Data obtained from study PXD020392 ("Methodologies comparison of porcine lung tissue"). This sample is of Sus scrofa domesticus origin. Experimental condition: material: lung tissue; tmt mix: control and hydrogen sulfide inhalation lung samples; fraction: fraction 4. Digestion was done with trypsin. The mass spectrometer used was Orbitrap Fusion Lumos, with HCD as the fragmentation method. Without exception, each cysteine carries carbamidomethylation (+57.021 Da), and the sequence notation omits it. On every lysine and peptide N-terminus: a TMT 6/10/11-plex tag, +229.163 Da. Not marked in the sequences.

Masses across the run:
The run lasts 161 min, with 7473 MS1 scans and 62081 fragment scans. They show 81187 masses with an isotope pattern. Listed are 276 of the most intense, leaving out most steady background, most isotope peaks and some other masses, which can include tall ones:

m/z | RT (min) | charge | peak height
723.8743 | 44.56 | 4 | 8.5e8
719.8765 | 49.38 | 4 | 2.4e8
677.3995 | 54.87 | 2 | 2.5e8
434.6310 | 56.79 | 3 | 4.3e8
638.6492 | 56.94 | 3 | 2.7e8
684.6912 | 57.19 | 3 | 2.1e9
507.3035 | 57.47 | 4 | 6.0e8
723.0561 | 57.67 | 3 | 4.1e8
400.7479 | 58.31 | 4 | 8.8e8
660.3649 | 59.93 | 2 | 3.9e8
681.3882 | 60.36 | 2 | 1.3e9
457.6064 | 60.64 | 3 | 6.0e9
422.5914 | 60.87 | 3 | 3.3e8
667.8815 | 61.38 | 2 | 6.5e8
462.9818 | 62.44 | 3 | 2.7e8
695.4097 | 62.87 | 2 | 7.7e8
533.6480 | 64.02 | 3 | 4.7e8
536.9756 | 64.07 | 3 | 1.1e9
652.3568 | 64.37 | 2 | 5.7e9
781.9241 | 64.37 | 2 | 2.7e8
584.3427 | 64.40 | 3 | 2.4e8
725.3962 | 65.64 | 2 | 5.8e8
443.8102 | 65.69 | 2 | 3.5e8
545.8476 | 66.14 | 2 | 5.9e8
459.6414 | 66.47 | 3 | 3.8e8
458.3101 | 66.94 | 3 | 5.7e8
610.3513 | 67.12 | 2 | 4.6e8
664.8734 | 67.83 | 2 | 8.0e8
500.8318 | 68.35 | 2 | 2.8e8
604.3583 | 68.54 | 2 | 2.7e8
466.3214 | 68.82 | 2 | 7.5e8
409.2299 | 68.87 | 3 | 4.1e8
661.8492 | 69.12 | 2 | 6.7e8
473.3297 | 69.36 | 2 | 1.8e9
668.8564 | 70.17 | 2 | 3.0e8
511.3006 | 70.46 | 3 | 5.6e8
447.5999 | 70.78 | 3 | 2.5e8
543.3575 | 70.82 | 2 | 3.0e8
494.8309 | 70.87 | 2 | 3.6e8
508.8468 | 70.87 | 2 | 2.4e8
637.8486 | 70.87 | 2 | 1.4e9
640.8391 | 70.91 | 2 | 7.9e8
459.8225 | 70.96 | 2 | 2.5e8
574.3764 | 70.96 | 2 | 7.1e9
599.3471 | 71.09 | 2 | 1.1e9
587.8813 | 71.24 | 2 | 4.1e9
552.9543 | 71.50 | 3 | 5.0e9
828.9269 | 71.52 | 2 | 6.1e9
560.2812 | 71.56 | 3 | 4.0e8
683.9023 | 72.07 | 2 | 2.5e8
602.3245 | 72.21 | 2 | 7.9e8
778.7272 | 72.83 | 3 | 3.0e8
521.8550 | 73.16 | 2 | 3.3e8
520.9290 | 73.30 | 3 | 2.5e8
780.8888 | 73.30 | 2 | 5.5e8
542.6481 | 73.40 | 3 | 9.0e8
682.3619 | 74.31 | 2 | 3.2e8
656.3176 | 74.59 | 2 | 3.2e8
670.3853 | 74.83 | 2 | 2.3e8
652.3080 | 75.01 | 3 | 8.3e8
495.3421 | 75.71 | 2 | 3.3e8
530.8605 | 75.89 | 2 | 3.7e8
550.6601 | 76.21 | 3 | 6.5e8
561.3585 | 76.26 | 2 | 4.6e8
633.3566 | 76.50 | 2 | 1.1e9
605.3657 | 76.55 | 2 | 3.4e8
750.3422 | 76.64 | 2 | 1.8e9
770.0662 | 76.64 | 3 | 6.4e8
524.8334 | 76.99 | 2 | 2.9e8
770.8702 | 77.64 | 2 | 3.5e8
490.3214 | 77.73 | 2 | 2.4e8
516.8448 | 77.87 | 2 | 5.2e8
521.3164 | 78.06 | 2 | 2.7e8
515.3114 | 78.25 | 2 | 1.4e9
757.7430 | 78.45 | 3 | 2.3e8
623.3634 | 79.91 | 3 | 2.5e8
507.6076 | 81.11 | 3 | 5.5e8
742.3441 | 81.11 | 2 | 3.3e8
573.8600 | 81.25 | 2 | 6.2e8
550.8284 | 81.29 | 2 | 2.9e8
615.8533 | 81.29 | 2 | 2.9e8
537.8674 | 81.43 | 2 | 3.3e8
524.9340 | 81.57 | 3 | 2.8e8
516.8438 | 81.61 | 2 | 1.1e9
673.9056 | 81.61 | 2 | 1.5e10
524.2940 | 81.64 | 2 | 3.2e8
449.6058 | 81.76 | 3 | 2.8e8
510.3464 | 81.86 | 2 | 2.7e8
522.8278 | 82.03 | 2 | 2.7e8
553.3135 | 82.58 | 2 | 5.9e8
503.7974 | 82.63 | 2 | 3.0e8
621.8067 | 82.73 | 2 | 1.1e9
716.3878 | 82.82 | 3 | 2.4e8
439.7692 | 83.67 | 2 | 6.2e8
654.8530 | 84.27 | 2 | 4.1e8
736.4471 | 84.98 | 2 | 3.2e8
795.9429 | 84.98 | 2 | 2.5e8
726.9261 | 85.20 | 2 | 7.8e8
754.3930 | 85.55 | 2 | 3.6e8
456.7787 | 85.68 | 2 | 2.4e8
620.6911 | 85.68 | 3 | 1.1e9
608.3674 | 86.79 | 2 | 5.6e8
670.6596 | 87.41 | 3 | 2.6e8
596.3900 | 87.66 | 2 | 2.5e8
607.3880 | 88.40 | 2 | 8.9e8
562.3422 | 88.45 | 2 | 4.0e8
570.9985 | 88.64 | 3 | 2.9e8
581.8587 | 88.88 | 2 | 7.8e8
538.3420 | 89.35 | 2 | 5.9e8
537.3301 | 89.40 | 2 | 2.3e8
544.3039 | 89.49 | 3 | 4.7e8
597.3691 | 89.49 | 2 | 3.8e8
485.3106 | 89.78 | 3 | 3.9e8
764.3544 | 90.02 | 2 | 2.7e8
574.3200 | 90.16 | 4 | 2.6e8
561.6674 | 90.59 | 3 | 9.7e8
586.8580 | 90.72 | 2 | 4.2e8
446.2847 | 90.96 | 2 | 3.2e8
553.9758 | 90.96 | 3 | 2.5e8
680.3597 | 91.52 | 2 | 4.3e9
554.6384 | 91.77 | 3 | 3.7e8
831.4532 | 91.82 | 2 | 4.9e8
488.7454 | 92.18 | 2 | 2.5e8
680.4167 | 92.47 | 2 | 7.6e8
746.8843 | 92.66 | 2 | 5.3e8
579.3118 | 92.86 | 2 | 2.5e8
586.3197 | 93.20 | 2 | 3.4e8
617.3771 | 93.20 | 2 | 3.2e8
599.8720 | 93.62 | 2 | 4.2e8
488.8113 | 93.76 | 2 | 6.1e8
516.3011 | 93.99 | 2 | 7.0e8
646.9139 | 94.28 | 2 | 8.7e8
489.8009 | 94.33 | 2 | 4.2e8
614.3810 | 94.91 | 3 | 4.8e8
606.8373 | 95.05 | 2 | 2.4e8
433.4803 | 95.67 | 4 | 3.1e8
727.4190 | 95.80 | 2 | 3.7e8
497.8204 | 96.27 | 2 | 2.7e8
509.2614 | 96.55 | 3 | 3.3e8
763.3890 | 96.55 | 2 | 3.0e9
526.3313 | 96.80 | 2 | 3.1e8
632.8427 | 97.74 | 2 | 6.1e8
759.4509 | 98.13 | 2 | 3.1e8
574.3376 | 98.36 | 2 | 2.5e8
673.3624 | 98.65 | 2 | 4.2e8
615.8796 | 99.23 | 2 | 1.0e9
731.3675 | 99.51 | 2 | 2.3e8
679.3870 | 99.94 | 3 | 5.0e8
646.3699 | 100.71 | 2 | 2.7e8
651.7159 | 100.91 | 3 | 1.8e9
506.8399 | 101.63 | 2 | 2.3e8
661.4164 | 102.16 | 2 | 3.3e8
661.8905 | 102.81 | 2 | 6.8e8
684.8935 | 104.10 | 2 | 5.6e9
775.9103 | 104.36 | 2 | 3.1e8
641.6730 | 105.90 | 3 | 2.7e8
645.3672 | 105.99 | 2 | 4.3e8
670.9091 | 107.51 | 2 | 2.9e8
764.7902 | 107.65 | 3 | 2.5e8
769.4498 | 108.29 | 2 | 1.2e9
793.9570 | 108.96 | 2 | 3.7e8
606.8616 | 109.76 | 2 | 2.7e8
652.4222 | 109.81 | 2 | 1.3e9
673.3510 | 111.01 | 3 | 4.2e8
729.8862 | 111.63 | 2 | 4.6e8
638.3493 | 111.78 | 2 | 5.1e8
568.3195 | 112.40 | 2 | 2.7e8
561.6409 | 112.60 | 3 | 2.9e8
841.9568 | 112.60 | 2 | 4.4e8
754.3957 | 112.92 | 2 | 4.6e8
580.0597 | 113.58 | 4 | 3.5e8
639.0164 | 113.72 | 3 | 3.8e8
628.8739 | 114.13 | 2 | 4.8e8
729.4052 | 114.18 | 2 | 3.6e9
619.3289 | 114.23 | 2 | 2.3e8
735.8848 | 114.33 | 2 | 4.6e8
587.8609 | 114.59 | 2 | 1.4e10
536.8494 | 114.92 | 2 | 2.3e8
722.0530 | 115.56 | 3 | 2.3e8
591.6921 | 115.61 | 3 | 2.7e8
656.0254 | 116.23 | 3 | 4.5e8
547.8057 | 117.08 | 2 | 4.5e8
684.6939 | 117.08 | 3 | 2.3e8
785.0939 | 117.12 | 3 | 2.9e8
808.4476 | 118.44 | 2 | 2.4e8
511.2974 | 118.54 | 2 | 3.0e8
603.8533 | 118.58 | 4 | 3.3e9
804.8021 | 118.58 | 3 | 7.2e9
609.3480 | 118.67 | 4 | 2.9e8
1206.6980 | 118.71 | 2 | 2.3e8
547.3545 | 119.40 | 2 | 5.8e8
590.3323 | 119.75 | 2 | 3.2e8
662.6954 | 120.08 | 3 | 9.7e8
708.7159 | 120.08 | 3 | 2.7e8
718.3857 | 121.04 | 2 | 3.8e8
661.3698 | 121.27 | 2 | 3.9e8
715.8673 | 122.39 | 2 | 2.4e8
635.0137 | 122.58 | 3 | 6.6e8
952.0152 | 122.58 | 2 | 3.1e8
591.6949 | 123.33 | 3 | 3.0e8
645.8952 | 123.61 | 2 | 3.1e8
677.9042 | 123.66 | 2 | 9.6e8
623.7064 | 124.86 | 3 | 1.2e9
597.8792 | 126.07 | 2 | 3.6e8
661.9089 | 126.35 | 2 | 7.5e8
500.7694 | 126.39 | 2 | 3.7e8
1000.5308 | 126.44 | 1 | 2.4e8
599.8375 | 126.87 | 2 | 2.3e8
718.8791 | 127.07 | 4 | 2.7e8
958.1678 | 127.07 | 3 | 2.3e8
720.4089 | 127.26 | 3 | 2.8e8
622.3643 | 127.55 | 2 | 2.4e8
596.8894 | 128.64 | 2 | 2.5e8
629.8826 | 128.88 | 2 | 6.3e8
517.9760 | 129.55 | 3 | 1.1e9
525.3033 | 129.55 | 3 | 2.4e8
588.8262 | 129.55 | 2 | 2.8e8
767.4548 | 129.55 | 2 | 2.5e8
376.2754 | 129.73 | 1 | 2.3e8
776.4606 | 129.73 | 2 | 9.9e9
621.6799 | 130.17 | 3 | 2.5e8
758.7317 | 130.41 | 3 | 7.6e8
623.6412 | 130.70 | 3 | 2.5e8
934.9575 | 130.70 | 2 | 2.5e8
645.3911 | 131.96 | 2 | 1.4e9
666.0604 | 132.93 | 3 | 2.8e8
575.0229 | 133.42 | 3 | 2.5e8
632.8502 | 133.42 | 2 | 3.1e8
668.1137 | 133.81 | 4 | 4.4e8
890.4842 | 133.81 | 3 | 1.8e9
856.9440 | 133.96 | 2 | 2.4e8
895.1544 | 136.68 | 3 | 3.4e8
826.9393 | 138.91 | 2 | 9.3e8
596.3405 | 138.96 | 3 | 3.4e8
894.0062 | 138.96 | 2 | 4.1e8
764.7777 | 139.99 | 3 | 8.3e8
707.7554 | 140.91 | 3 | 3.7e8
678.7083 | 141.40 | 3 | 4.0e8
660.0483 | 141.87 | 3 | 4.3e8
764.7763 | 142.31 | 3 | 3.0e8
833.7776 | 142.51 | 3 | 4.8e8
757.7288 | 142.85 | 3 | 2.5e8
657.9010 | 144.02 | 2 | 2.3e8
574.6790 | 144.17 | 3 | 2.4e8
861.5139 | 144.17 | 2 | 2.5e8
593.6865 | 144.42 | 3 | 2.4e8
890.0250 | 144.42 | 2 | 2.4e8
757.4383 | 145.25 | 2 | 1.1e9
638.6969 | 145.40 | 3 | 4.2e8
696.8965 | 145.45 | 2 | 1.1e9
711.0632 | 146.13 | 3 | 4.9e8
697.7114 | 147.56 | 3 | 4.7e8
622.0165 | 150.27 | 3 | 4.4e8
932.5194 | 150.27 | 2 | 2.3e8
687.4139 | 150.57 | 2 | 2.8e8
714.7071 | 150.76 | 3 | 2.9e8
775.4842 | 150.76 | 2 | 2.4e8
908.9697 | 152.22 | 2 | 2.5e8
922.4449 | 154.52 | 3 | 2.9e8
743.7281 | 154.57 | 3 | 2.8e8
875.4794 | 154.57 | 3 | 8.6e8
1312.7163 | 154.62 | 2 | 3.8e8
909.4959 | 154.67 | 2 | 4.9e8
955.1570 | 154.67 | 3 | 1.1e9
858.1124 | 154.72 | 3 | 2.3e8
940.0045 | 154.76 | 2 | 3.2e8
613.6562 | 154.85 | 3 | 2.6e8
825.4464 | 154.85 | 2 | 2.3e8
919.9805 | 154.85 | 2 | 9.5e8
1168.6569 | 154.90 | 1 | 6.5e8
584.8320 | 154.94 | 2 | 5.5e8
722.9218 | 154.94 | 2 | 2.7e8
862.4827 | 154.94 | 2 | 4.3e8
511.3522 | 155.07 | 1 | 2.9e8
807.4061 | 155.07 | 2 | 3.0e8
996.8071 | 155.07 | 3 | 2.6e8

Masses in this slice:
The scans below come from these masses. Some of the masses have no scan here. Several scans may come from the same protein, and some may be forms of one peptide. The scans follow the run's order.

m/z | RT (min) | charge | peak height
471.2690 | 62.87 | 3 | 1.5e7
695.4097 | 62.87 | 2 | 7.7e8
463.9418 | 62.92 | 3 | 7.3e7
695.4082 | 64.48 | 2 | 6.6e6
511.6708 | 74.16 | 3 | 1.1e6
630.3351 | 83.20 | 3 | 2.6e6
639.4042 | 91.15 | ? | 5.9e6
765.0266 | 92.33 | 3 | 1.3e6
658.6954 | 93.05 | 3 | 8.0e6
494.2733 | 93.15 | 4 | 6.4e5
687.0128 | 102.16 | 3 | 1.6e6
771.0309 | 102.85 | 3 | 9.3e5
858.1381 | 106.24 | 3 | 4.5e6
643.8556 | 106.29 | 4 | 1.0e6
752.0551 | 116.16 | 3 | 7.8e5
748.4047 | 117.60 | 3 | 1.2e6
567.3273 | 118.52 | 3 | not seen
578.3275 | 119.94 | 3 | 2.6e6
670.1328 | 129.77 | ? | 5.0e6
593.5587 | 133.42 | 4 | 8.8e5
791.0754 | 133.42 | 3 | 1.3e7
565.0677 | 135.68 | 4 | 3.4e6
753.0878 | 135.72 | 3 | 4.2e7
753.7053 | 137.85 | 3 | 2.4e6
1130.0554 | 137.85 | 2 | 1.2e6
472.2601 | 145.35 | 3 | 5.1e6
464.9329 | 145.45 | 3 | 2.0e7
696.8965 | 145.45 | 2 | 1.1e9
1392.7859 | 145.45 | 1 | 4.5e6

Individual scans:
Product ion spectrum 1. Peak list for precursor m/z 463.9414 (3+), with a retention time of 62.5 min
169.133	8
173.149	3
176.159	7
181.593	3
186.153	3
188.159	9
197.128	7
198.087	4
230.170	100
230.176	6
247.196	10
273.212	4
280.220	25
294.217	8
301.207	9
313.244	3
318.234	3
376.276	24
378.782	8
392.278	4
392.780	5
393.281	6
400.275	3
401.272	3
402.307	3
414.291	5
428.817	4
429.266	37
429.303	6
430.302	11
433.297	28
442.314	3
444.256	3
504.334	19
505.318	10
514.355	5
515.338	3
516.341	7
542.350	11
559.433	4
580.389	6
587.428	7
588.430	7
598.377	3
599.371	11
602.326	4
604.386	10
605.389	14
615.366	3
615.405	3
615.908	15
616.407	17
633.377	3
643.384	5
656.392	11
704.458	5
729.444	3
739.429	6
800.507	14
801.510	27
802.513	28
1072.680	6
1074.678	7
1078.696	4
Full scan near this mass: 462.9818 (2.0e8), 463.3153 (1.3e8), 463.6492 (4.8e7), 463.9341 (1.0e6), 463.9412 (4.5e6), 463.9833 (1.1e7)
Proposed peptide: AQLGGTEAGK
Confidence: 99%
Close rivals: none in contention
Peak labels: intact tag at 230.170, a1 at 273.212, b1 at 301.207, y1 at 376.276, a2 at 401.272, b2 at 429.266, y2 at 433.297, y3 at 504.334, a3 at 514.355, b3 at 542.350, b4 at 599.371, y4-H2O at 615.366, y4 at 633.377, b5 at 656.392, b6-H2O at 739.429

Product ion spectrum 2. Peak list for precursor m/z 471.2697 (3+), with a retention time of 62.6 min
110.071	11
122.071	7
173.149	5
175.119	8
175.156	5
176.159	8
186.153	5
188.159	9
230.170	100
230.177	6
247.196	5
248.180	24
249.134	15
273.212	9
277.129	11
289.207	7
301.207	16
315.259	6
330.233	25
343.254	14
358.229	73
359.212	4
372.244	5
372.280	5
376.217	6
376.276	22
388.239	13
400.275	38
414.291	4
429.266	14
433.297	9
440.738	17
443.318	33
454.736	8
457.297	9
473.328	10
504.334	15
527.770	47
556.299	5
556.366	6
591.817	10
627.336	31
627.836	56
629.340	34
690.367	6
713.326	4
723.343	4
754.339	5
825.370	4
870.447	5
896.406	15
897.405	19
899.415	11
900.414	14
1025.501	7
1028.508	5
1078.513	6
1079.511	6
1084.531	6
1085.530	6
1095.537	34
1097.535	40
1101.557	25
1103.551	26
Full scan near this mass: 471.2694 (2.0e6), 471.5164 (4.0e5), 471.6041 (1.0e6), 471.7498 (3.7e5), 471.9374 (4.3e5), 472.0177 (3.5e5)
Proposed peptide: AQLGGTEAGK plus a sodium ion in place of a proton (+21.982 Da), site not determined
Confidence: 40%
Close rivals: anything else - 60%
Peak labels: intact tag at 230.170, a1 at 273.212, b1 at 301.207, y1 at 376.276, b2 at 429.266, y2 at 433.297, y3 at 504.334, y9++ at 556.299, y7 at 870.447

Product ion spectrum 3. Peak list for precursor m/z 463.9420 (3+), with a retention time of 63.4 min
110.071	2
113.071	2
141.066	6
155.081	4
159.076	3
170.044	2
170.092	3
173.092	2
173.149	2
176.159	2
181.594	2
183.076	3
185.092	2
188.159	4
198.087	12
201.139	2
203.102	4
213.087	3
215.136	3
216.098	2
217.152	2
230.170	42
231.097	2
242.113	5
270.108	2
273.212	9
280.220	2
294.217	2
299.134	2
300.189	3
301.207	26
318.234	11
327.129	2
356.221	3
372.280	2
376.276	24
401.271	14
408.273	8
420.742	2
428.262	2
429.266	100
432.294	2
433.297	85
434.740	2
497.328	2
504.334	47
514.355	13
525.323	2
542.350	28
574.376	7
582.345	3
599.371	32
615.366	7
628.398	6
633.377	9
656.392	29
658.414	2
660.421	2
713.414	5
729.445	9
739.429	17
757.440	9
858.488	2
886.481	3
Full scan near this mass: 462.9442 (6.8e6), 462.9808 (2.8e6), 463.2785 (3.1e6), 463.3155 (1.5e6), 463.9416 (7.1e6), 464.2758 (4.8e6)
Same precursor as scan 1. Recurring here: scan 1's b2, b3, b4, b5, y1, y2, y3 and y4.
Proposed peptide: AQLGGTEAGK
Confidence: 99%
Close rivals: none in contention
Peak labels: internal GT-H2O at 141.066, internal GT at 159.076, internal GGT-H2O at 198.087, internal TE-CO at 203.102, internal TE-H2O at 213.087, internal GGT at 216.098, y2++ at 217.152, intact tag at 230.170, internal TE at 231.097, a1 at 273.212, b1 at 301.207, y1 at 376.276, a2 at 401.271, b2 at 429.266, y2 at 433.297, y3 at 504.334, a3 at 514.355, b3-NH3 at 525.323, b3 at 542.350, b4-NH3 at 582.345, b4 at 599.371, y4-H2O at 615.366, a5 at 628.398, y4 at 633.377, b5 at 656.392, a6 at 729.445, b6-H2O at 739.429, b6 at 757.440, a7 at 858.488, b7 at 886.481

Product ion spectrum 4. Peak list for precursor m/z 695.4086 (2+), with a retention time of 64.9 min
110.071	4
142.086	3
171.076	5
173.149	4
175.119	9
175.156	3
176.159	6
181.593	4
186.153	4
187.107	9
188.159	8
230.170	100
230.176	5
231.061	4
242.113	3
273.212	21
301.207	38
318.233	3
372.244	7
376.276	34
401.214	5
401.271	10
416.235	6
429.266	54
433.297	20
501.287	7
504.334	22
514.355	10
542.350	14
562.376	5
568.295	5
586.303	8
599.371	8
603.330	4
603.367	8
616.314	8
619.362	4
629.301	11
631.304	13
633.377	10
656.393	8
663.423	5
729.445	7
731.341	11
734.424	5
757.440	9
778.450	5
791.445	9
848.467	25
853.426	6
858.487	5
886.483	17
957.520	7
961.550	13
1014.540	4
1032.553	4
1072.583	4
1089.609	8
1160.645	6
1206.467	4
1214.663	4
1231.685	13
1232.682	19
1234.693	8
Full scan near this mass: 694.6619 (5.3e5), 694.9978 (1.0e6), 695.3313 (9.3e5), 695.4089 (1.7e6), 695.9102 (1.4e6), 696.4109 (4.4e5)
The same neutral mass as scan 1, in a different charge state, but 2 min later. The peaks in common include that scan's b2, b3, b4, b5, y1, y2, y3 and y4.
Proposed peptide: AQLGGTEAGK
Confidence: 99%
Close rivals: none in contention
Peak labels: intact tag at 230.170, a1 at 273.212, b1 at 301.207, y1 at 376.276, a2 at 401.271, b2 at 429.266, y2 at 433.297, y3 at 504.334, a3 at 514.355, b3 at 542.350, b4 at 599.371, y4 at 633.377, b5 at 656.393, a6 at 729.445, y5 at 734.424, b6 at 757.440, y6 at 791.445, y7 at 848.467, a7 at 858.487, b7 at 886.483, b8 at 957.520, y8 at 961.550, b9 at 1014.540, y9-NH3 at 1072.583, y9 at 1089.609

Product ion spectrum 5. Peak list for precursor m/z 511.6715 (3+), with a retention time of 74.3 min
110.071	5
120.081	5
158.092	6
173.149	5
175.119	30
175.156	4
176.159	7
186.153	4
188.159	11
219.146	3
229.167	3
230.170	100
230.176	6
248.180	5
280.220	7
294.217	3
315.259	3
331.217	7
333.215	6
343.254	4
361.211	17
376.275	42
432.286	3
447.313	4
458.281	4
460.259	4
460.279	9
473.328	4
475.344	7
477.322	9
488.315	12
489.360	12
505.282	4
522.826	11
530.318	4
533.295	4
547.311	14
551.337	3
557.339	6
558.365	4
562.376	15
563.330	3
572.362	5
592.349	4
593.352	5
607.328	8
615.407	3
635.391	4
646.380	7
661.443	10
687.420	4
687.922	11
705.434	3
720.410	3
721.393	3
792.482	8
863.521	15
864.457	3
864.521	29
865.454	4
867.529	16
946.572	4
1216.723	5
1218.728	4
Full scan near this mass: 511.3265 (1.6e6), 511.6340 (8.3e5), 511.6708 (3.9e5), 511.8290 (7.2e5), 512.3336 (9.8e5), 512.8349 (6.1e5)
Proposed peptide: KLQTDIK
Confidence: 25%
Close rivals: KQISELK - 25%; KTNEILK - 5%; anything else - 45%
More than one sequence is compatible with the scan.
Peak labels for the leading candidate: intact tag at 230.170, b1++ at 294.217, y1 at 376.275, y2 at 489.360, b5++ at 522.826, y4-H2O at 687.420, y4 at 705.434, y6 at 946.572

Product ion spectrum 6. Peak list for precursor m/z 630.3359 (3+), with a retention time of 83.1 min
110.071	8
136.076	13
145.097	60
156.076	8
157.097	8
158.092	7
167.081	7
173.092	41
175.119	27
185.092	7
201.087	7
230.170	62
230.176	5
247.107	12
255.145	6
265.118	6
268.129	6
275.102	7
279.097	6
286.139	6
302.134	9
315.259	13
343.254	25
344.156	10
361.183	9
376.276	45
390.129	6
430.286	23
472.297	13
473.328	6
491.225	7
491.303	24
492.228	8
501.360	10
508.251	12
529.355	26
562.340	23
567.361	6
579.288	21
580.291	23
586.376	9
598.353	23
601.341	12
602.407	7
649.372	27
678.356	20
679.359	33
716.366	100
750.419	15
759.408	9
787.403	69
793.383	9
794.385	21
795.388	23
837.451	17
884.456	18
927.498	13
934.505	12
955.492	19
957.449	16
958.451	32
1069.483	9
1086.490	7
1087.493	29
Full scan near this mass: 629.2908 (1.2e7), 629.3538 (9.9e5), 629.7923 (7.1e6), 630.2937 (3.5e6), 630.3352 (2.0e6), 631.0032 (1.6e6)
Proposed peptide: IEEDAPAPSTSADK
Confidence: 99%
Close rivals: none in contention
Peak labels: intact tag at 230.170, internal PST-H2O at 268.129, internal PST at 286.139, a1 at 315.259, b1 at 343.254, y1 at 376.276, b2 at 472.297, y2 at 491.303, y3 at 562.340, b3 at 601.341, y4 at 649.372, b4 at 716.366, y5 at 750.419, a5 at 759.408, b5 at 787.403, y6 at 837.451, b6 at 884.456, a7 at 927.498, y7 at 934.505, b7 at 955.492

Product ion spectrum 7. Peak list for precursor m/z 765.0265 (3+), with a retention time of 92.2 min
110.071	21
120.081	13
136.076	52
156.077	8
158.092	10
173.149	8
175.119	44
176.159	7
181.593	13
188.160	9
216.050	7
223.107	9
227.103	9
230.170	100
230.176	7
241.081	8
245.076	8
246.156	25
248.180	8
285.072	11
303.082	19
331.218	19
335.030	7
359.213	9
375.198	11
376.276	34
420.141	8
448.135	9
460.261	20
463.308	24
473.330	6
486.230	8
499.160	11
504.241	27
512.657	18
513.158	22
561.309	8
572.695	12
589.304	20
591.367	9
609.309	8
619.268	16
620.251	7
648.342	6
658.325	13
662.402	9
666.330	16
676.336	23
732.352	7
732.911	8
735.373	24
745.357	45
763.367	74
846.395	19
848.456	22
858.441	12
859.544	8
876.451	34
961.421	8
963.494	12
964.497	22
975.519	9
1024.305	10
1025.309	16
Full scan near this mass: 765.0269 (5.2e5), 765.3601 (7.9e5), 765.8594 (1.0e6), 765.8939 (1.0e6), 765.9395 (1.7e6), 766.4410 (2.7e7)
Proposed peptide: TEESSLVENNDNIDEEAR
Confidence: 99%
Close rivals: none in contention
Peak labels: y1-NH3 at 158.092, y1 at 175.119, intact tag at 230.170, internal DE at 245.076, y2 at 246.156, b1 at 331.218, y3 at 375.198, b2 at 460.261, y4-H2O at 486.230, y4 at 504.241, a3 at 561.309, b3 at 589.304, y5 at 619.268, a4 at 648.342, b4-H2O at 658.325, b4 at 676.336, y6 at 732.352, a5 at 735.373, b5-H2O at 745.357, b5 at 763.367, y7 at 846.395, a6 at 848.456, b6-H2O at 858.441, b6 at 876.451, y8 at 961.421, b7 at 975.519

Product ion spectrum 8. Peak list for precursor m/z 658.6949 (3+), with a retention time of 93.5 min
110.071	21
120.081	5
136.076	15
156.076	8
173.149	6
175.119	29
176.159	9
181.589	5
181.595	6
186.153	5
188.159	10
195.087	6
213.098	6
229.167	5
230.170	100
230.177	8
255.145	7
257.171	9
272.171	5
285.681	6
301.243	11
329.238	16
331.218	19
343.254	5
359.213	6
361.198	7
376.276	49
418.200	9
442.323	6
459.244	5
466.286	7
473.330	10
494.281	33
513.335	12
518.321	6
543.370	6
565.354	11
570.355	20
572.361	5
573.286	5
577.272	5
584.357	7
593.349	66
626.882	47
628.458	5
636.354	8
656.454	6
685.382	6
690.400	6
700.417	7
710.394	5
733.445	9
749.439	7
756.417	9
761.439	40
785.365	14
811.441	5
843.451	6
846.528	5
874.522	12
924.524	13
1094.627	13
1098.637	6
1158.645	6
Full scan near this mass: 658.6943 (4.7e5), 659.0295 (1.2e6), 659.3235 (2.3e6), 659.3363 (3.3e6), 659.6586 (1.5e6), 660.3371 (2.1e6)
Proposed peptide: TYVPALEQSADGHK
Confidence: 99%
Close rivals: none in contention
Peak labels: imm H at 110.071, imm Y at 136.076, internal GH at 195.087, intact tag at 230.170, y2++ at 257.171, y3++ at 285.681, b1 at 331.218, y1 at 376.276, a2 at 466.286, b2 at 494.281, y2 at 513.335, a3 at 565.354, y3 at 570.355, b3 at 593.349, y4 at 685.382, b4 at 690.400, a5 at 733.445, y5 at 756.417, b5 at 761.439, y6 at 843.451, a6 at 846.528, b6 at 874.522

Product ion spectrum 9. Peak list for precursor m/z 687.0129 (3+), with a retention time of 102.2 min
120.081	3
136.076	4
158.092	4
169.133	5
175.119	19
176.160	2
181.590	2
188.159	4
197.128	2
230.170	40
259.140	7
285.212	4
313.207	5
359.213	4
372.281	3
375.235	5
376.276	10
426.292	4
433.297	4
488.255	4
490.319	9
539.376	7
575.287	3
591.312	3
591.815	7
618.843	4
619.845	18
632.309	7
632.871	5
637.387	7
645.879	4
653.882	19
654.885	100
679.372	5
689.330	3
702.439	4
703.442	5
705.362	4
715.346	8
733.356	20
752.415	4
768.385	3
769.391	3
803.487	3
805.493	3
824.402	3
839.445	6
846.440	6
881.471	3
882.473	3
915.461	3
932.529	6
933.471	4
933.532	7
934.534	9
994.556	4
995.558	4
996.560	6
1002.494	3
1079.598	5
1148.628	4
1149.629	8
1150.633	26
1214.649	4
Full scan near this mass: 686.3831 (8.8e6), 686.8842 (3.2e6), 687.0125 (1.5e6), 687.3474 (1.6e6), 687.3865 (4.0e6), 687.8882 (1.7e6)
Proposed peptide: EESGTLSSEASDFNK
Confidence: 99%
Close rivals: none in contention
Peak labels: imm F at 120.081, intact tag at 230.170, b1 at 359.213, y1 at 376.276, b2 at 488.255, y2 at 490.319, b3 at 575.287, b4 at 632.309, y3 at 637.387, y11-H2O++ at 705.362, b5-H2O at 715.346, b5 at 733.356, y4 at 752.415, y5 at 839.445, b6 at 846.440, b7-H2O at 915.461, b7 at 933.471, b8-H2O at 1002.494
Probable co-eluting peptide: M[Oxidation]LLYTEVTR/2 at m/z 685.88, with y1 at 175.119, y3 at 375.235, y6 at 768.385, y7 at 881.471, y8 at 994.556

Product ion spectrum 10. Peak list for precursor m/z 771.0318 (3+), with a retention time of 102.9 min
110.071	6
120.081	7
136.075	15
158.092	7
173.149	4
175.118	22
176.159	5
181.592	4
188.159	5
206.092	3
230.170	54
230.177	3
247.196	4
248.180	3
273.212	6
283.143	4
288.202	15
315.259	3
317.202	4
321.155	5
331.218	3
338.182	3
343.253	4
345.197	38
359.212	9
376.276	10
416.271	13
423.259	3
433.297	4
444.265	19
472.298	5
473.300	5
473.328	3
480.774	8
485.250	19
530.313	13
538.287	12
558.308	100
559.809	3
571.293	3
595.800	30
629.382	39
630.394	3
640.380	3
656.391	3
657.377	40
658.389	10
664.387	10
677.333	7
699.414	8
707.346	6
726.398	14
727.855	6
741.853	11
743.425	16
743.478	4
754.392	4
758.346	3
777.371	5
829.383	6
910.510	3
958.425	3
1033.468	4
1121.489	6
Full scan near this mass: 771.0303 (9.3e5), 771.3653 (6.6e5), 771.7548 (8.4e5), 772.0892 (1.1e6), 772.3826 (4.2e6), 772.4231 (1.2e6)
Proposed peptide: KEEDDDYEAASDFYR
Confidence: 99%
Close rivals: none in contention
Peak labels: imm F at 120.081, imm Y at 136.075, y1-NH3 at 158.092, y1 at 175.118, intact tag at 230.170, y2-NH3 at 321.155, y2 at 338.182, b3++ at 423.259, b4++ at 480.774, y3 at 485.250, b5++ at 538.287, b6++ at 595.800, b7++ at 677.333, b8++ at 741.853, y6 at 758.346, b9++ at 777.371, y7 at 829.383, y8 at 958.425, y9 at 1121.489

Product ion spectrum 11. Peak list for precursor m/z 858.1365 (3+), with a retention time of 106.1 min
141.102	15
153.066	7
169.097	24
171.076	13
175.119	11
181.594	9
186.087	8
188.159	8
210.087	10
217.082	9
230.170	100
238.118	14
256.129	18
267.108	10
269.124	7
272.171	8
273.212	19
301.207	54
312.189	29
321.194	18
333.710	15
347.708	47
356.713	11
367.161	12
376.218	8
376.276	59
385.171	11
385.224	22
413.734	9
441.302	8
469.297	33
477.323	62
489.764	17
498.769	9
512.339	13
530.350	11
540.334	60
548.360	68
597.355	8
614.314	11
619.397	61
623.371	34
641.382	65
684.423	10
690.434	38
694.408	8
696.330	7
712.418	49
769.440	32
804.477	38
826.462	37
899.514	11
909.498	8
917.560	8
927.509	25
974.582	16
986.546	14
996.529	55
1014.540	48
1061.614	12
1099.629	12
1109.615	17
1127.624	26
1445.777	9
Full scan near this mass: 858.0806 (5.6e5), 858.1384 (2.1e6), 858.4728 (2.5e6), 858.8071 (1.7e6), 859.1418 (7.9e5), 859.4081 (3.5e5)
Proposed peptide: APAATAGGTSLPASESGLNAAATK
Confidence: 99%
Close rivals: none in contention
Peak labels: internal PA-CO at 141.102, internal PA at 169.097, internal NA at 186.087, internal SE at 217.082, intact tag at 230.170, internal PAS-H2O at 238.118, internal PAS at 256.129, a1 at 273.212, b1 at 301.207, y1 at 376.276, internal PASE at 385.171, a3 at 441.302, b3 at 469.297, y2 at 477.323, a4 at 512.339, y3-H2O at 530.350, b4 at 540.334, y3 at 548.360, y4 at 619.397, b5-H2O at 623.371, b5 at 641.382, a6 at 684.423, y5 at 690.434, b6-H2O at 694.408, b6 at 712.418, b7 at 769.440, y6 at 804.477, b8 at 826.462, a9 at 899.514, b9-H2O at 909.498, y7 at 917.560, b9 at 927.509, y8 at 974.582, a10 at 986.546, b10-H2O at 996.529, b10 at 1014.540, y9 at 1061.614, a11 at 1099.629, b11-H2O at 1109.615, b11 at 1127.624, y13 at 1445.777

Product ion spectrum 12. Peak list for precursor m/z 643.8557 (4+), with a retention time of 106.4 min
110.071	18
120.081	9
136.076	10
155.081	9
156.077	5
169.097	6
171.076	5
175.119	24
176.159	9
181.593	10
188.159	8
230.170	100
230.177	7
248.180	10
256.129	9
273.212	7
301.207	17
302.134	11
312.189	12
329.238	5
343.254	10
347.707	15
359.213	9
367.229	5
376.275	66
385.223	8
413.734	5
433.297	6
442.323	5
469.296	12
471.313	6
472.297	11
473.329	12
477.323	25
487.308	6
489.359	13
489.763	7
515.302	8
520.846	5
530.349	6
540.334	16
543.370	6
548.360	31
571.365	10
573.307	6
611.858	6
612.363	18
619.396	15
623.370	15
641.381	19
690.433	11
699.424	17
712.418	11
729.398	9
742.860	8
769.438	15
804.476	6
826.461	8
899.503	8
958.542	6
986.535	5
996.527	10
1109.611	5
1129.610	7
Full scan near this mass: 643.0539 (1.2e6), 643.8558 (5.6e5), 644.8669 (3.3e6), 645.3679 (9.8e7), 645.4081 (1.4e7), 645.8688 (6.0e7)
The same neutral mass as scan 11, in a different charge state and at about the same time. Recurring here: scan 11's b7, b8, y1, y2, y3, y4, y5 and y6.
Proposed peptide: APAATAGGTSLPASESGLNAAATK
Confidence: 99%
Close rivals: none in contention
Peak labels: intact tag at 230.170, internal PAS at 256.129, a1 at 273.212, b1 at 301.207, y1 at 376.275, b3 at 469.296, y2 at 477.323, y3-H2O at 530.349, b4 at 540.334, y3 at 548.360, y4 at 619.396, b5-H2O at 623.370, b5 at 641.381, y5 at 690.433, b6 at 712.418, b7 at 769.438, y6 at 804.476, b8 at 826.461, b10-H2O at 996.527, b11-H2O at 1109.611

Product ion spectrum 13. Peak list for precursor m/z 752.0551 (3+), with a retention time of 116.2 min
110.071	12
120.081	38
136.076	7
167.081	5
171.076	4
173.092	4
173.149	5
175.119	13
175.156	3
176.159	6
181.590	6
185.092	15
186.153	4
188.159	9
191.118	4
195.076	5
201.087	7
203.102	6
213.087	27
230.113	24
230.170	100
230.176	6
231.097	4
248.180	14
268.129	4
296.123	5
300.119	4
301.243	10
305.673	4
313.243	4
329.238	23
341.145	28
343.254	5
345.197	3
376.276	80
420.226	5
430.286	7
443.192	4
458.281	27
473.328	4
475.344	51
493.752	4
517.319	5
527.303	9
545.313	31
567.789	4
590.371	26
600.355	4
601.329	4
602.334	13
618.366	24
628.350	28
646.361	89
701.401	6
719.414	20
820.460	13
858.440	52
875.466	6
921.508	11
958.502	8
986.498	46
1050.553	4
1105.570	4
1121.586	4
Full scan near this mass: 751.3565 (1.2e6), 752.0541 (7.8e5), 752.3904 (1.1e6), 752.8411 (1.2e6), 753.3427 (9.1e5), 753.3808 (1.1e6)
Proposed peptide: VESTPDQFAETTEDVK
Confidence: 99%
Close rivals: none in contention
Peak labels: imm F at 120.081, internal AE-CO at 173.092, internal PD-CO at 185.092, internal AE at 201.087, internal TT at 203.102, internal PD at 213.087, intact tag at 230.170, internal ET at 231.097, a1 at 301.243, b1 at 329.238, internal PDQ at 341.145, y1 at 376.276, a2 at 430.286, b2 at 458.281, y2 at 475.344, a3 at 517.319, b3-H2O at 527.303, b3 at 545.313, y3 at 590.371, a4 at 618.366, b4-H2O at 628.350, b4 at 646.361, y4-H2O at 701.401, y4 at 719.414, y5 at 820.460, b6 at 858.440, y6 at 921.508, a7 at 958.502, b7 at 986.498, y7 at 1050.553, y8 at 1121.586

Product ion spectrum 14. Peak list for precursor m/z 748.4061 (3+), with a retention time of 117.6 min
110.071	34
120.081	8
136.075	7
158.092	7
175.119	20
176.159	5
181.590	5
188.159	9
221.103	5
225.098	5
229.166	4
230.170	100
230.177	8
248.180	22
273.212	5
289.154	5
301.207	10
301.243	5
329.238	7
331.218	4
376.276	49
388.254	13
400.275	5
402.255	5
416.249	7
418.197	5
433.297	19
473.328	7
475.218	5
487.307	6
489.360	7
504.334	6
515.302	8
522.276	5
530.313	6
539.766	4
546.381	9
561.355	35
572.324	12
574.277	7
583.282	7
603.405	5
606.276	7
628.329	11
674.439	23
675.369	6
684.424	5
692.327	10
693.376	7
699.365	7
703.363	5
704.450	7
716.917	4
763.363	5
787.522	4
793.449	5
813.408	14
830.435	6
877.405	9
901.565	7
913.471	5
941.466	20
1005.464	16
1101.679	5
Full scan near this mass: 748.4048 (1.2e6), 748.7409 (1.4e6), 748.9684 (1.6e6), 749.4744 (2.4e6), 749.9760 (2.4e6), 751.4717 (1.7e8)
Proposed peptide: WM[Oxidation]EANQHSLNILGQK
Confidence: 99%
Close rivals: none in contention
Peak labels: imm H at 110.071, intact tag at 230.170, y1 at 376.276, a1 at 388.254, b1 at 416.249, y2-NH3 at 487.307, y2 at 504.334, y3 at 561.355, b8-H2O++ at 606.276, b3-CH4SO at 628.329, y4 at 674.439, b3 at 692.327, b4-CH4SO at 699.365, b4 at 763.363, y5 at 787.522, b5-CH4SO at 813.408, b5 at 877.405, y6 at 901.565, b6-CH4SO at 941.466, b6 at 1005.464, y8 at 1101.679

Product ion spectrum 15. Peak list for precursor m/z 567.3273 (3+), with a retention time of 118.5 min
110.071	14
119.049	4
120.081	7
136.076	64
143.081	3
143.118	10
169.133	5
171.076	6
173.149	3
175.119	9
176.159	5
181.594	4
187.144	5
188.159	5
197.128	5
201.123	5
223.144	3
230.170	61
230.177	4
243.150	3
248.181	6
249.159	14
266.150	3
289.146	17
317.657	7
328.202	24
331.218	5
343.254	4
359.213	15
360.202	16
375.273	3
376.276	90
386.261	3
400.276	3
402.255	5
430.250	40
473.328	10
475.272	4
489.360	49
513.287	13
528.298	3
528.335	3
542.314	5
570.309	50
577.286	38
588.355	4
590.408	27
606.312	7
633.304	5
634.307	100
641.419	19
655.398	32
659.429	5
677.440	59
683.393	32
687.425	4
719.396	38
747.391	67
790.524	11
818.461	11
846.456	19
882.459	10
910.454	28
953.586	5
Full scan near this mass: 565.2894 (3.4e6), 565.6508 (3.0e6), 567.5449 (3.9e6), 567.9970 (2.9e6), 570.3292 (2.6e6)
Proposed peptide: EAM[Oxidation]GIYISTLK
Confidence: 99%
Close rivals: none in contention
Peak labels: imm Y at 136.076, internal IS at 201.123, intact tag at 230.170, a1 at 331.218, b1 at 359.213, y1 at 376.276, a2 at 402.255, b2 at 430.250, y2 at 489.360, b3-CH4SO at 513.287, b4-CH4SO at 570.309, b3 at 577.286, y3 at 590.408, a4 at 606.312, b4 at 634.307, y4-H2O at 659.429, y4 at 677.440, b5-CH4SO at 683.393, a5 at 719.396, b5 at 747.391, y5 at 790.524, b6-CH4SO at 846.456, a6 at 882.459, b6 at 910.454, y6 at 953.586

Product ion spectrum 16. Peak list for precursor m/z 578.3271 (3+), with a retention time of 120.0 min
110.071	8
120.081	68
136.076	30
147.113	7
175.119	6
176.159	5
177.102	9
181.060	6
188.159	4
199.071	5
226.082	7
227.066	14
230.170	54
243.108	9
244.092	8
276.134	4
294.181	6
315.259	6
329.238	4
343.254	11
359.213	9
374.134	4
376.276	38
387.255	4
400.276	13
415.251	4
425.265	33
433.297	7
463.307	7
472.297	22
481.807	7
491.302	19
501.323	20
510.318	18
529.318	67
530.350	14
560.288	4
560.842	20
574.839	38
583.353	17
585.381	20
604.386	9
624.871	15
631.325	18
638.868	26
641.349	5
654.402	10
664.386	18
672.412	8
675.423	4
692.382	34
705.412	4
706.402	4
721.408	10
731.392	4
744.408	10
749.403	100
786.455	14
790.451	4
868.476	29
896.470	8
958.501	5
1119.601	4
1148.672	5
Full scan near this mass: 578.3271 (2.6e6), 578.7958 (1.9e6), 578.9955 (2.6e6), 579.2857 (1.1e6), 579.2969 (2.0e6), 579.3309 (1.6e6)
Proposed peptide: none found

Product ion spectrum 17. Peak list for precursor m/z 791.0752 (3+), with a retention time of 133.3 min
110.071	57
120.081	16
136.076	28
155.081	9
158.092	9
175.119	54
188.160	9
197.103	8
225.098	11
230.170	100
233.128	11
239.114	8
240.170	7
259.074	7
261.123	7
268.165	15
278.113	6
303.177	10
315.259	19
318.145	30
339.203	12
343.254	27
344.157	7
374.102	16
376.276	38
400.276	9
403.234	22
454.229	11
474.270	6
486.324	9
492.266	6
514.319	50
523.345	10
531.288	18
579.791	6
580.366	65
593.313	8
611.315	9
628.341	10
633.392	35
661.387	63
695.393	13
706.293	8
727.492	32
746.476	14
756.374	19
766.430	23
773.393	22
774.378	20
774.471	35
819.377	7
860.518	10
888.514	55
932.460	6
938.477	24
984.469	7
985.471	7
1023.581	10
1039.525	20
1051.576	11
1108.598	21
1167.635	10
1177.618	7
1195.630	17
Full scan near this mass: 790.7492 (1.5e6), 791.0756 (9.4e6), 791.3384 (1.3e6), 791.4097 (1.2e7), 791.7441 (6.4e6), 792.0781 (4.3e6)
Proposed peptide: IGNFLNYGSHTGDADGFK
Confidence: 99%
Close rivals: none in contention
Peak labels: imm H at 110.071, imm F at 120.081, imm Y at 136.076, internal SH-CO at 197.103, internal SH at 225.098, intact tag at 230.170, internal HT at 239.114, internal NY at 278.113, a1 at 315.259, b1 at 343.254, y1 at 376.276, b2 at 400.276, a3 at 486.324, b3 at 514.319, y2 at 523.345, y9-H2O++ at 579.791, y3 at 580.366, a4 at 633.392, b4 at 661.387, y4 at 695.393, a5 at 746.476, y5 at 766.430, b5 at 774.471, a6 at 860.518, b6 at 888.514, y7 at 938.477, a7 at 1023.581, y8 at 1039.525, b7 at 1051.576, b8 at 1108.598, a9 at 1167.635, b9-H2O at 1177.618, b9 at 1195.630

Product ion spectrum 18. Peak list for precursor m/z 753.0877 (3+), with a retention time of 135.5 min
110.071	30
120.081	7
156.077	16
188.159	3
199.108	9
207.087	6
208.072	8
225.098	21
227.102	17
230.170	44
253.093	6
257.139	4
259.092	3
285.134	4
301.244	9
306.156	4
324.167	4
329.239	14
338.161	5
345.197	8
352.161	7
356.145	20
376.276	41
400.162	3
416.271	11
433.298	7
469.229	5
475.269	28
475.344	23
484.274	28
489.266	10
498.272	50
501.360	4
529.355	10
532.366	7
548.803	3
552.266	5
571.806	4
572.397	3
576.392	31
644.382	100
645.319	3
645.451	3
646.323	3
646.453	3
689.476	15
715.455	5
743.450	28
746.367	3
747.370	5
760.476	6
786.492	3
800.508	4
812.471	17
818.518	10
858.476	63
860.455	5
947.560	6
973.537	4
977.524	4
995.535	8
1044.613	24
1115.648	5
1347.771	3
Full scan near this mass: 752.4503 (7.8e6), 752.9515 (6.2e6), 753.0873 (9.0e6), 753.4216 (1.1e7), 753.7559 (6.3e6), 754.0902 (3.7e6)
Proposed peptide: VSLDVN[Deamidated]HFAPEELTVK
Confidence: 99%
Close rivals: none in contention
Peak labels: imm H at 110.071, imm F at 120.081, internal PE-CO at 199.108, internal N[Deamidated]H-CO at 225.098, internal PE at 227.102, intact tag at 230.170, internal N[Deamidated]H at 253.093, internal HF-CO at 257.139, internal EE at 259.092, internal HF at 285.134, a1 at 301.244, b1 at 329.239, internal VN[Deamidated]H at 352.161, internal PEE at 356.145, y1 at 376.276, internal N[Deamidated]HF at 400.162, b2 at 416.271, internal PEEL at 469.229, y2 at 475.344, b7-H2O++ at 489.266, b7++ at 498.272, a3 at 501.360, b3 at 529.355, b8++ at 571.806, y3 at 576.392, b4 at 644.382, y4 at 689.476, a5 at 715.455, b5 at 743.450, y5-H2O at 800.508, y5 at 818.518, b6 at 858.476, y6 at 947.560, b7-H2O at 977.524, b7 at 995.535, y7 at 1044.613, y8 at 1115.648

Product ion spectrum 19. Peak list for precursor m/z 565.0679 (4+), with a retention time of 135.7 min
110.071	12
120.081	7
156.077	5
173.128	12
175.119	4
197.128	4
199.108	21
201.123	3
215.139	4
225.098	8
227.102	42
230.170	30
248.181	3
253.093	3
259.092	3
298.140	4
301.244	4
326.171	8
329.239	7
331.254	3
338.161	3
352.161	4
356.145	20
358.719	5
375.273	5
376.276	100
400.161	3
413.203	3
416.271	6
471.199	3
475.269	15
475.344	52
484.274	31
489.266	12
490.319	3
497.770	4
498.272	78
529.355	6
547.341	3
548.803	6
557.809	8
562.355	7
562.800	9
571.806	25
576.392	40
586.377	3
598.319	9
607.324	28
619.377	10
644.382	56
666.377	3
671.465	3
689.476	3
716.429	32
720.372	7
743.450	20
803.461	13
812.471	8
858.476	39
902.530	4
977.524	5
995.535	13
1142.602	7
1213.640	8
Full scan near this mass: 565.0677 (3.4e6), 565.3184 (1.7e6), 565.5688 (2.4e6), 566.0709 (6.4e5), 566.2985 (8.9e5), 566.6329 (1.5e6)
Same neutral mass as scan 18, at another charge and at about the same time. The peaks in common include that scan's b6, b7, b7++, b8++, y1, y2, y3 and y4.
Proposed peptide: VSLDVN[Deamidated]HFAPEELTVK
Confidence: 99%
Close rivals: none in contention
Peak labels: imm H at 110.071, imm F at 120.081, internal SL-CO at 173.128, internal LT-H2O at 197.128, internal PE-CO at 199.108, internal SL at 201.123, internal LT at 215.139, internal N[Deamidated]H-CO at 225.098, internal PE at 227.102, intact tag at 230.170, internal N[Deamidated]H at 253.093, internal EE at 259.092, internal APE at 298.140, a1 at 301.244, b1 at 329.239, internal VN[Deamidated]H at 352.161, internal PEE at 356.145, y1 at 376.276, internal N[Deamidated]HF at 400.161, b2 at 416.271, internal N[Deamidated]HFA at 471.199, y2 at 475.344, b7-H2O++ at 489.266, b7++ at 498.272, b3 at 529.355, b8-H2O++ at 562.800, b8++ at 571.806, y3 at 576.392, b9-H2O++ at 598.319, b9++ at 607.324, b4 at 644.382, y4-H2O at 671.465, y4 at 689.476, b11++ at 720.372, b5 at 743.450, b6 at 858.476, b7-H2O at 977.524, b7 at 995.535, b8 at 1142.602, b9 at 1213.640

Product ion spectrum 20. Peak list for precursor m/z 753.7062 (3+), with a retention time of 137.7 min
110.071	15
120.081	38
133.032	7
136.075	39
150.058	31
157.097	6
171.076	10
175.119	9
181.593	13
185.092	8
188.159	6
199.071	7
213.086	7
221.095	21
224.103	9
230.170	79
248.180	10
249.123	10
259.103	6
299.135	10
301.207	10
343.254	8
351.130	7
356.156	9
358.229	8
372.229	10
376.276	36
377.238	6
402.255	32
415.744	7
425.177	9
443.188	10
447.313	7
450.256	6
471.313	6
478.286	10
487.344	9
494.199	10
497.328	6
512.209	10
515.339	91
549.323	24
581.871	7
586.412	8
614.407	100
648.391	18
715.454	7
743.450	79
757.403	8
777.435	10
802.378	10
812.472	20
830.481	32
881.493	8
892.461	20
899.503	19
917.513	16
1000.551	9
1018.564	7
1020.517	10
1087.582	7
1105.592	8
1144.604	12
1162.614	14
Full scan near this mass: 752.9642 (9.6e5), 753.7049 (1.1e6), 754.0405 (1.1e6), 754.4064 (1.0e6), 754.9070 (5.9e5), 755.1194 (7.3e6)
Proposed peptide: ATLVESSTSGFTPSGGGSSVAM
Confidence: 99%
Close rivals: none in contention
Peak labels: imm F at 120.081, y1 at 150.058, internal PS-CO at 157.097, internal PS at 185.092, y2 at 221.095, intact tag at 230.170, internal FT at 249.123, internal SGGG at 259.103, internal PSGG at 299.135, b1 at 301.207, internal PSGGG at 356.156, b2 at 402.255, internal PSGGGS at 443.188, a3 at 487.344, b3-H2O at 497.328, b3 at 515.339, a4 at 586.412, b4 at 614.407, a5 at 715.454, b5 at 743.450, b6-H2O at 812.472, b6 at 830.481, b7-H2O at 899.503, b7 at 917.513, b8-H2O at 1000.551, b8 at 1018.564, b9-H2O at 1087.582, b9 at 1105.592, b10-H2O at 1144.604, b10 at 1162.614

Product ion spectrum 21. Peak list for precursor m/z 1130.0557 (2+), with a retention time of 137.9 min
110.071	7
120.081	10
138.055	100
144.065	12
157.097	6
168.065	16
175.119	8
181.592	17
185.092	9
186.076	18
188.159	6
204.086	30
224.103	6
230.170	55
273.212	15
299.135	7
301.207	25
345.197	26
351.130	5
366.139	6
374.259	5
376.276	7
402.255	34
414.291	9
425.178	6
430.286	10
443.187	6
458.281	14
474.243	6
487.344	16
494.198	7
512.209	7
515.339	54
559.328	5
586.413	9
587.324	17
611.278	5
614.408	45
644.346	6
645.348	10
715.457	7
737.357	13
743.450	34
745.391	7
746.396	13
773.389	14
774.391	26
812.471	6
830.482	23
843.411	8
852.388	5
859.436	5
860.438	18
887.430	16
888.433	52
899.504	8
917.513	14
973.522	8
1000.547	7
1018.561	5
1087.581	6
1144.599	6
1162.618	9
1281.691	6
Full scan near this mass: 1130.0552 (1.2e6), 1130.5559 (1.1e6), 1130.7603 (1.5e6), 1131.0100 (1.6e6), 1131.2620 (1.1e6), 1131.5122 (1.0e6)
The same neutral mass as scan 20, at another charge and at about the same time. Shared peaks include that scan's b2, b3, b4, b5, b6, b7, b8 and b10.
Proposed peptide: ATLVESSTSGFTPSGGGSSVAM
Confidence: 90%
Close rivals: none in contention
Peak labels: imm F at 120.081, intact tag at 230.170, a1 at 273.212, internal PSGG at 299.135, b1 at 301.207, a2 at 374.259, b2 at 402.255, internal PSGGGS at 443.187, a3 at 487.344, b3 at 515.339, a4 at 586.413, b4 at 614.408, a5 at 715.457, b5 at 743.450, b6-H2O at 812.471, b6 at 830.482, b7-H2O at 899.504, b7 at 917.513, b8-H2O at 1000.547, b8 at 1018.561, b9-H2O at 1087.581, b10-H2O at 1144.599, b10 at 1162.618

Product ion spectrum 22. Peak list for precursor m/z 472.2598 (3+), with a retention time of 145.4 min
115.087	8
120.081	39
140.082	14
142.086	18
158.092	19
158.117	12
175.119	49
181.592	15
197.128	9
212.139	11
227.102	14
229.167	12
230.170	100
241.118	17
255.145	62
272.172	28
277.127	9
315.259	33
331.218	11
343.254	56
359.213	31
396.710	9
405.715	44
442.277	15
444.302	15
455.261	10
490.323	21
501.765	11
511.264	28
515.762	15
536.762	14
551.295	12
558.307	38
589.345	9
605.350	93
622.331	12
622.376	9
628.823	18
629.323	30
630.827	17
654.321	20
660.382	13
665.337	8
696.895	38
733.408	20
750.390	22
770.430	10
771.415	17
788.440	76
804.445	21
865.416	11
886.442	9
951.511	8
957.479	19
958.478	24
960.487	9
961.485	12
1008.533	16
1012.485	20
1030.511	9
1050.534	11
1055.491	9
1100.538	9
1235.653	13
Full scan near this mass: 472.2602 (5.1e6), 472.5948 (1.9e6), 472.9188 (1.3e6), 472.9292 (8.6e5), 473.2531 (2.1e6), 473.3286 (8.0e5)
Proposed peptide: LFDQAFGLPR and a sodium ion in place of a proton (+21.982 Da), position not fixed by the fragments
Confidence: 90%
Close rivals: none in contention
Peak labels: imm F at 120.081, y1-NH3 at 158.092, y1 at 175.119, intact tag at 230.170, y2-NH3 at 255.145, y2 at 272.172, a1 at 315.259, b1 at 343.254, y4 at 442.277, b2 at 490.323, y9++ at 536.762, y5 at 589.345, y6 at 660.382, y7-NH3 at 771.415, y7 at 788.440, b7 at 1030.511, y9-NH3 at 1055.491

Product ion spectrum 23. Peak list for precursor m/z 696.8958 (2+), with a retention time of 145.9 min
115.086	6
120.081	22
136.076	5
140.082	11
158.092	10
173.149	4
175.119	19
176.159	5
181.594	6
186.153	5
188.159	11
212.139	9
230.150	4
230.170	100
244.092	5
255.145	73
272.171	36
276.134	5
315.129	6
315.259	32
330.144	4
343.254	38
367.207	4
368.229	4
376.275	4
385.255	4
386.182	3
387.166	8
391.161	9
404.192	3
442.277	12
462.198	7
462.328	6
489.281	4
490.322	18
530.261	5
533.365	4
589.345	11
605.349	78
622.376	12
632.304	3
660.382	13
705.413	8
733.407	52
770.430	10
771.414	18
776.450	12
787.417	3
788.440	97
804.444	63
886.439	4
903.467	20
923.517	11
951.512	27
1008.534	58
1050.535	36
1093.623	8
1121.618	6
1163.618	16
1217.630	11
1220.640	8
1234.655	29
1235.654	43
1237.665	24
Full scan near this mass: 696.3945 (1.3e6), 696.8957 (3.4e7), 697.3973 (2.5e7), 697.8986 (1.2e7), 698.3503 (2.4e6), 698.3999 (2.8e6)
Compared with scan 22, this peptide measures about 21.98 Da lighter. Recurring here: scan 22's b1, b2, y1, y2, y4, y5, y6 and y7. Moved by the same mass: scan 22's b7 to 1008.534.
Proposed peptide: LFDQAFGLPR
Confidence: 99%
Close rivals: none in contention
Peak labels: imm F at 120.081, y1-NH3 at 158.092, y1 at 175.119, intact tag at 230.170, internal DQ at 244.092, y2-NH3 at 255.145, y2 at 272.171, internal AFG at 276.134, internal DQA at 315.129, a1 at 315.259, b1 at 343.254, y3-NH3 at 368.229, y3 at 385.255, internal FDQ at 391.161, internal QAFG at 404.192, y4 at 442.277, internal FDQA at 462.198, a2 at 462.328, b2 at 490.322, y5 at 589.345, b3 at 605.349, y6 at 660.382, a4 at 705.413, b4 at 733.407, y7-NH3 at 771.414, a5 at 776.450, b5-NH3 at 787.417, y7 at 788.440, b5 at 804.444, y8-NH3 at 886.439, y8 at 903.467, a6 at 923.517, b6 at 951.512, b7 at 1008.534, y9 at 1050.535, a8 at 1093.623, b8 at 1121.618

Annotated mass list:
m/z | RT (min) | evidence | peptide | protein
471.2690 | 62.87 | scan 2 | AQLGGTEAGK with a sodium ion in place of a proton (+21.982 Da) (unlocalised) (only a guess) | HSPB1, if the peptide is right
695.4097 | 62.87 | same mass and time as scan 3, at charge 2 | AQLGGTEAGK | HSPB1
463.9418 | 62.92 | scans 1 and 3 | AQLGGTEAGK | HSPB1
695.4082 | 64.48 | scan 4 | AQLGGTEAGK | HSPB1
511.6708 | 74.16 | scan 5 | KLQTDIK (only a guess) | Poly [ADP-ribose] polymerase (A0A8D1XL89), if the peptide is right
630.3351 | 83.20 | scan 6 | IEEDAPAPSTSADK | NASP
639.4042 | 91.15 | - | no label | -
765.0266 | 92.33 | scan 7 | TEESSLVENNDNIDEEAR | NASP
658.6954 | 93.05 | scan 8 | TYVPALEQSADGHK | RBM10
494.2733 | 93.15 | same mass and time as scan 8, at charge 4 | TYVPALEQSADGHK | RBM10
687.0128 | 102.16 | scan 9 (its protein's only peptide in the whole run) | EESGTLSSEASDFNK | Coiled-coil domain-containing protein 186 (A0A480XKS3) (rests on one peptide)
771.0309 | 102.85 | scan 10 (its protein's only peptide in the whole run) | KEEDDDYEAASDFYR | Ribosomal protein S6 kinase delta-1 (A0A481AU39) (rests on one peptide)
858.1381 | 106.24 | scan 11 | APAATAGGTSLPASESGLNAAATK | INF2
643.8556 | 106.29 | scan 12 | APAATAGGTSLPASESGLNAAATK | INF2
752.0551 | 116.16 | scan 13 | VESTPDQFAETTEDVK | NASP
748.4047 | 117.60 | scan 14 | WM[Oxidation]EANQHSLNILGQK | RBM10
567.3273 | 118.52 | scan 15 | EAM[Oxidation]GIYISTLK | Activator of 90 kDa heat shock protein ATPase homolog 1 (A0A8D1MXQ8)
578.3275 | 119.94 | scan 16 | no label | -
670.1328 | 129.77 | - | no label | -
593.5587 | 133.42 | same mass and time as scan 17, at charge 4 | IGNFLNYGSHTGDADGFK | INF2
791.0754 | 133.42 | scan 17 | IGNFLNYGSHTGDADGFK | INF2
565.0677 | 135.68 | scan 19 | VSLDVN[Deamidated]HFAPEELTVK | HSPB1
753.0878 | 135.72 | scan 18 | VSLDVN[Deamidated]HFAPEELTVK | HSPB1
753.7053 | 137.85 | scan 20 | ATLVESSTSGFTPSGGGSSVAM | NASP
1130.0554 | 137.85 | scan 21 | ATLVESSTSGFTPSGGGSSVAM | NASP
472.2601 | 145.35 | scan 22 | LFDQAFGLPR with a sodium ion in place of a proton (+21.982 Da); the site is not settled | HSPB1
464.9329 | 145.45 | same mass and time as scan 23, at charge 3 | LFDQAFGLPR | HSPB1
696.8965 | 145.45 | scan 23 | LFDQAFGLPR | HSPB1
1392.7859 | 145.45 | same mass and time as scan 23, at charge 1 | LFDQAFGLPR | HSPB1

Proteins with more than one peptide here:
- Scans 1, 3, 4, 18, 19, 22 and 23: 3 peptides of Heat shock protein beta-1 (HSPB1, Q5S1U1). These scans cover residues 29-38, 99-114 and 191-200 of its 207 residues. Scan 2 may belong here too.
- Scans 6, 7, 13, 20 and 21: 4 peptides of Nuclear autoantigenic sperm protein (NASP, A0A5G2QJ28). These scans cover residues 21-34, 124-141, 200-215 and 662-683 of its 810 residues.
- Scans 8 and 14: 2 peptides of RNA-binding protein 10 (RBM10, A0A0B8RZ78). These scans cover residues 110-124 and 537-550 of its 853 residues.
- Scans 11, 12 and 17: 2 peptides of Inverted formin 2 (INF2, A0A286ZUJ0). These scans cover residues 250-267 and 499-522 of its 720 residues.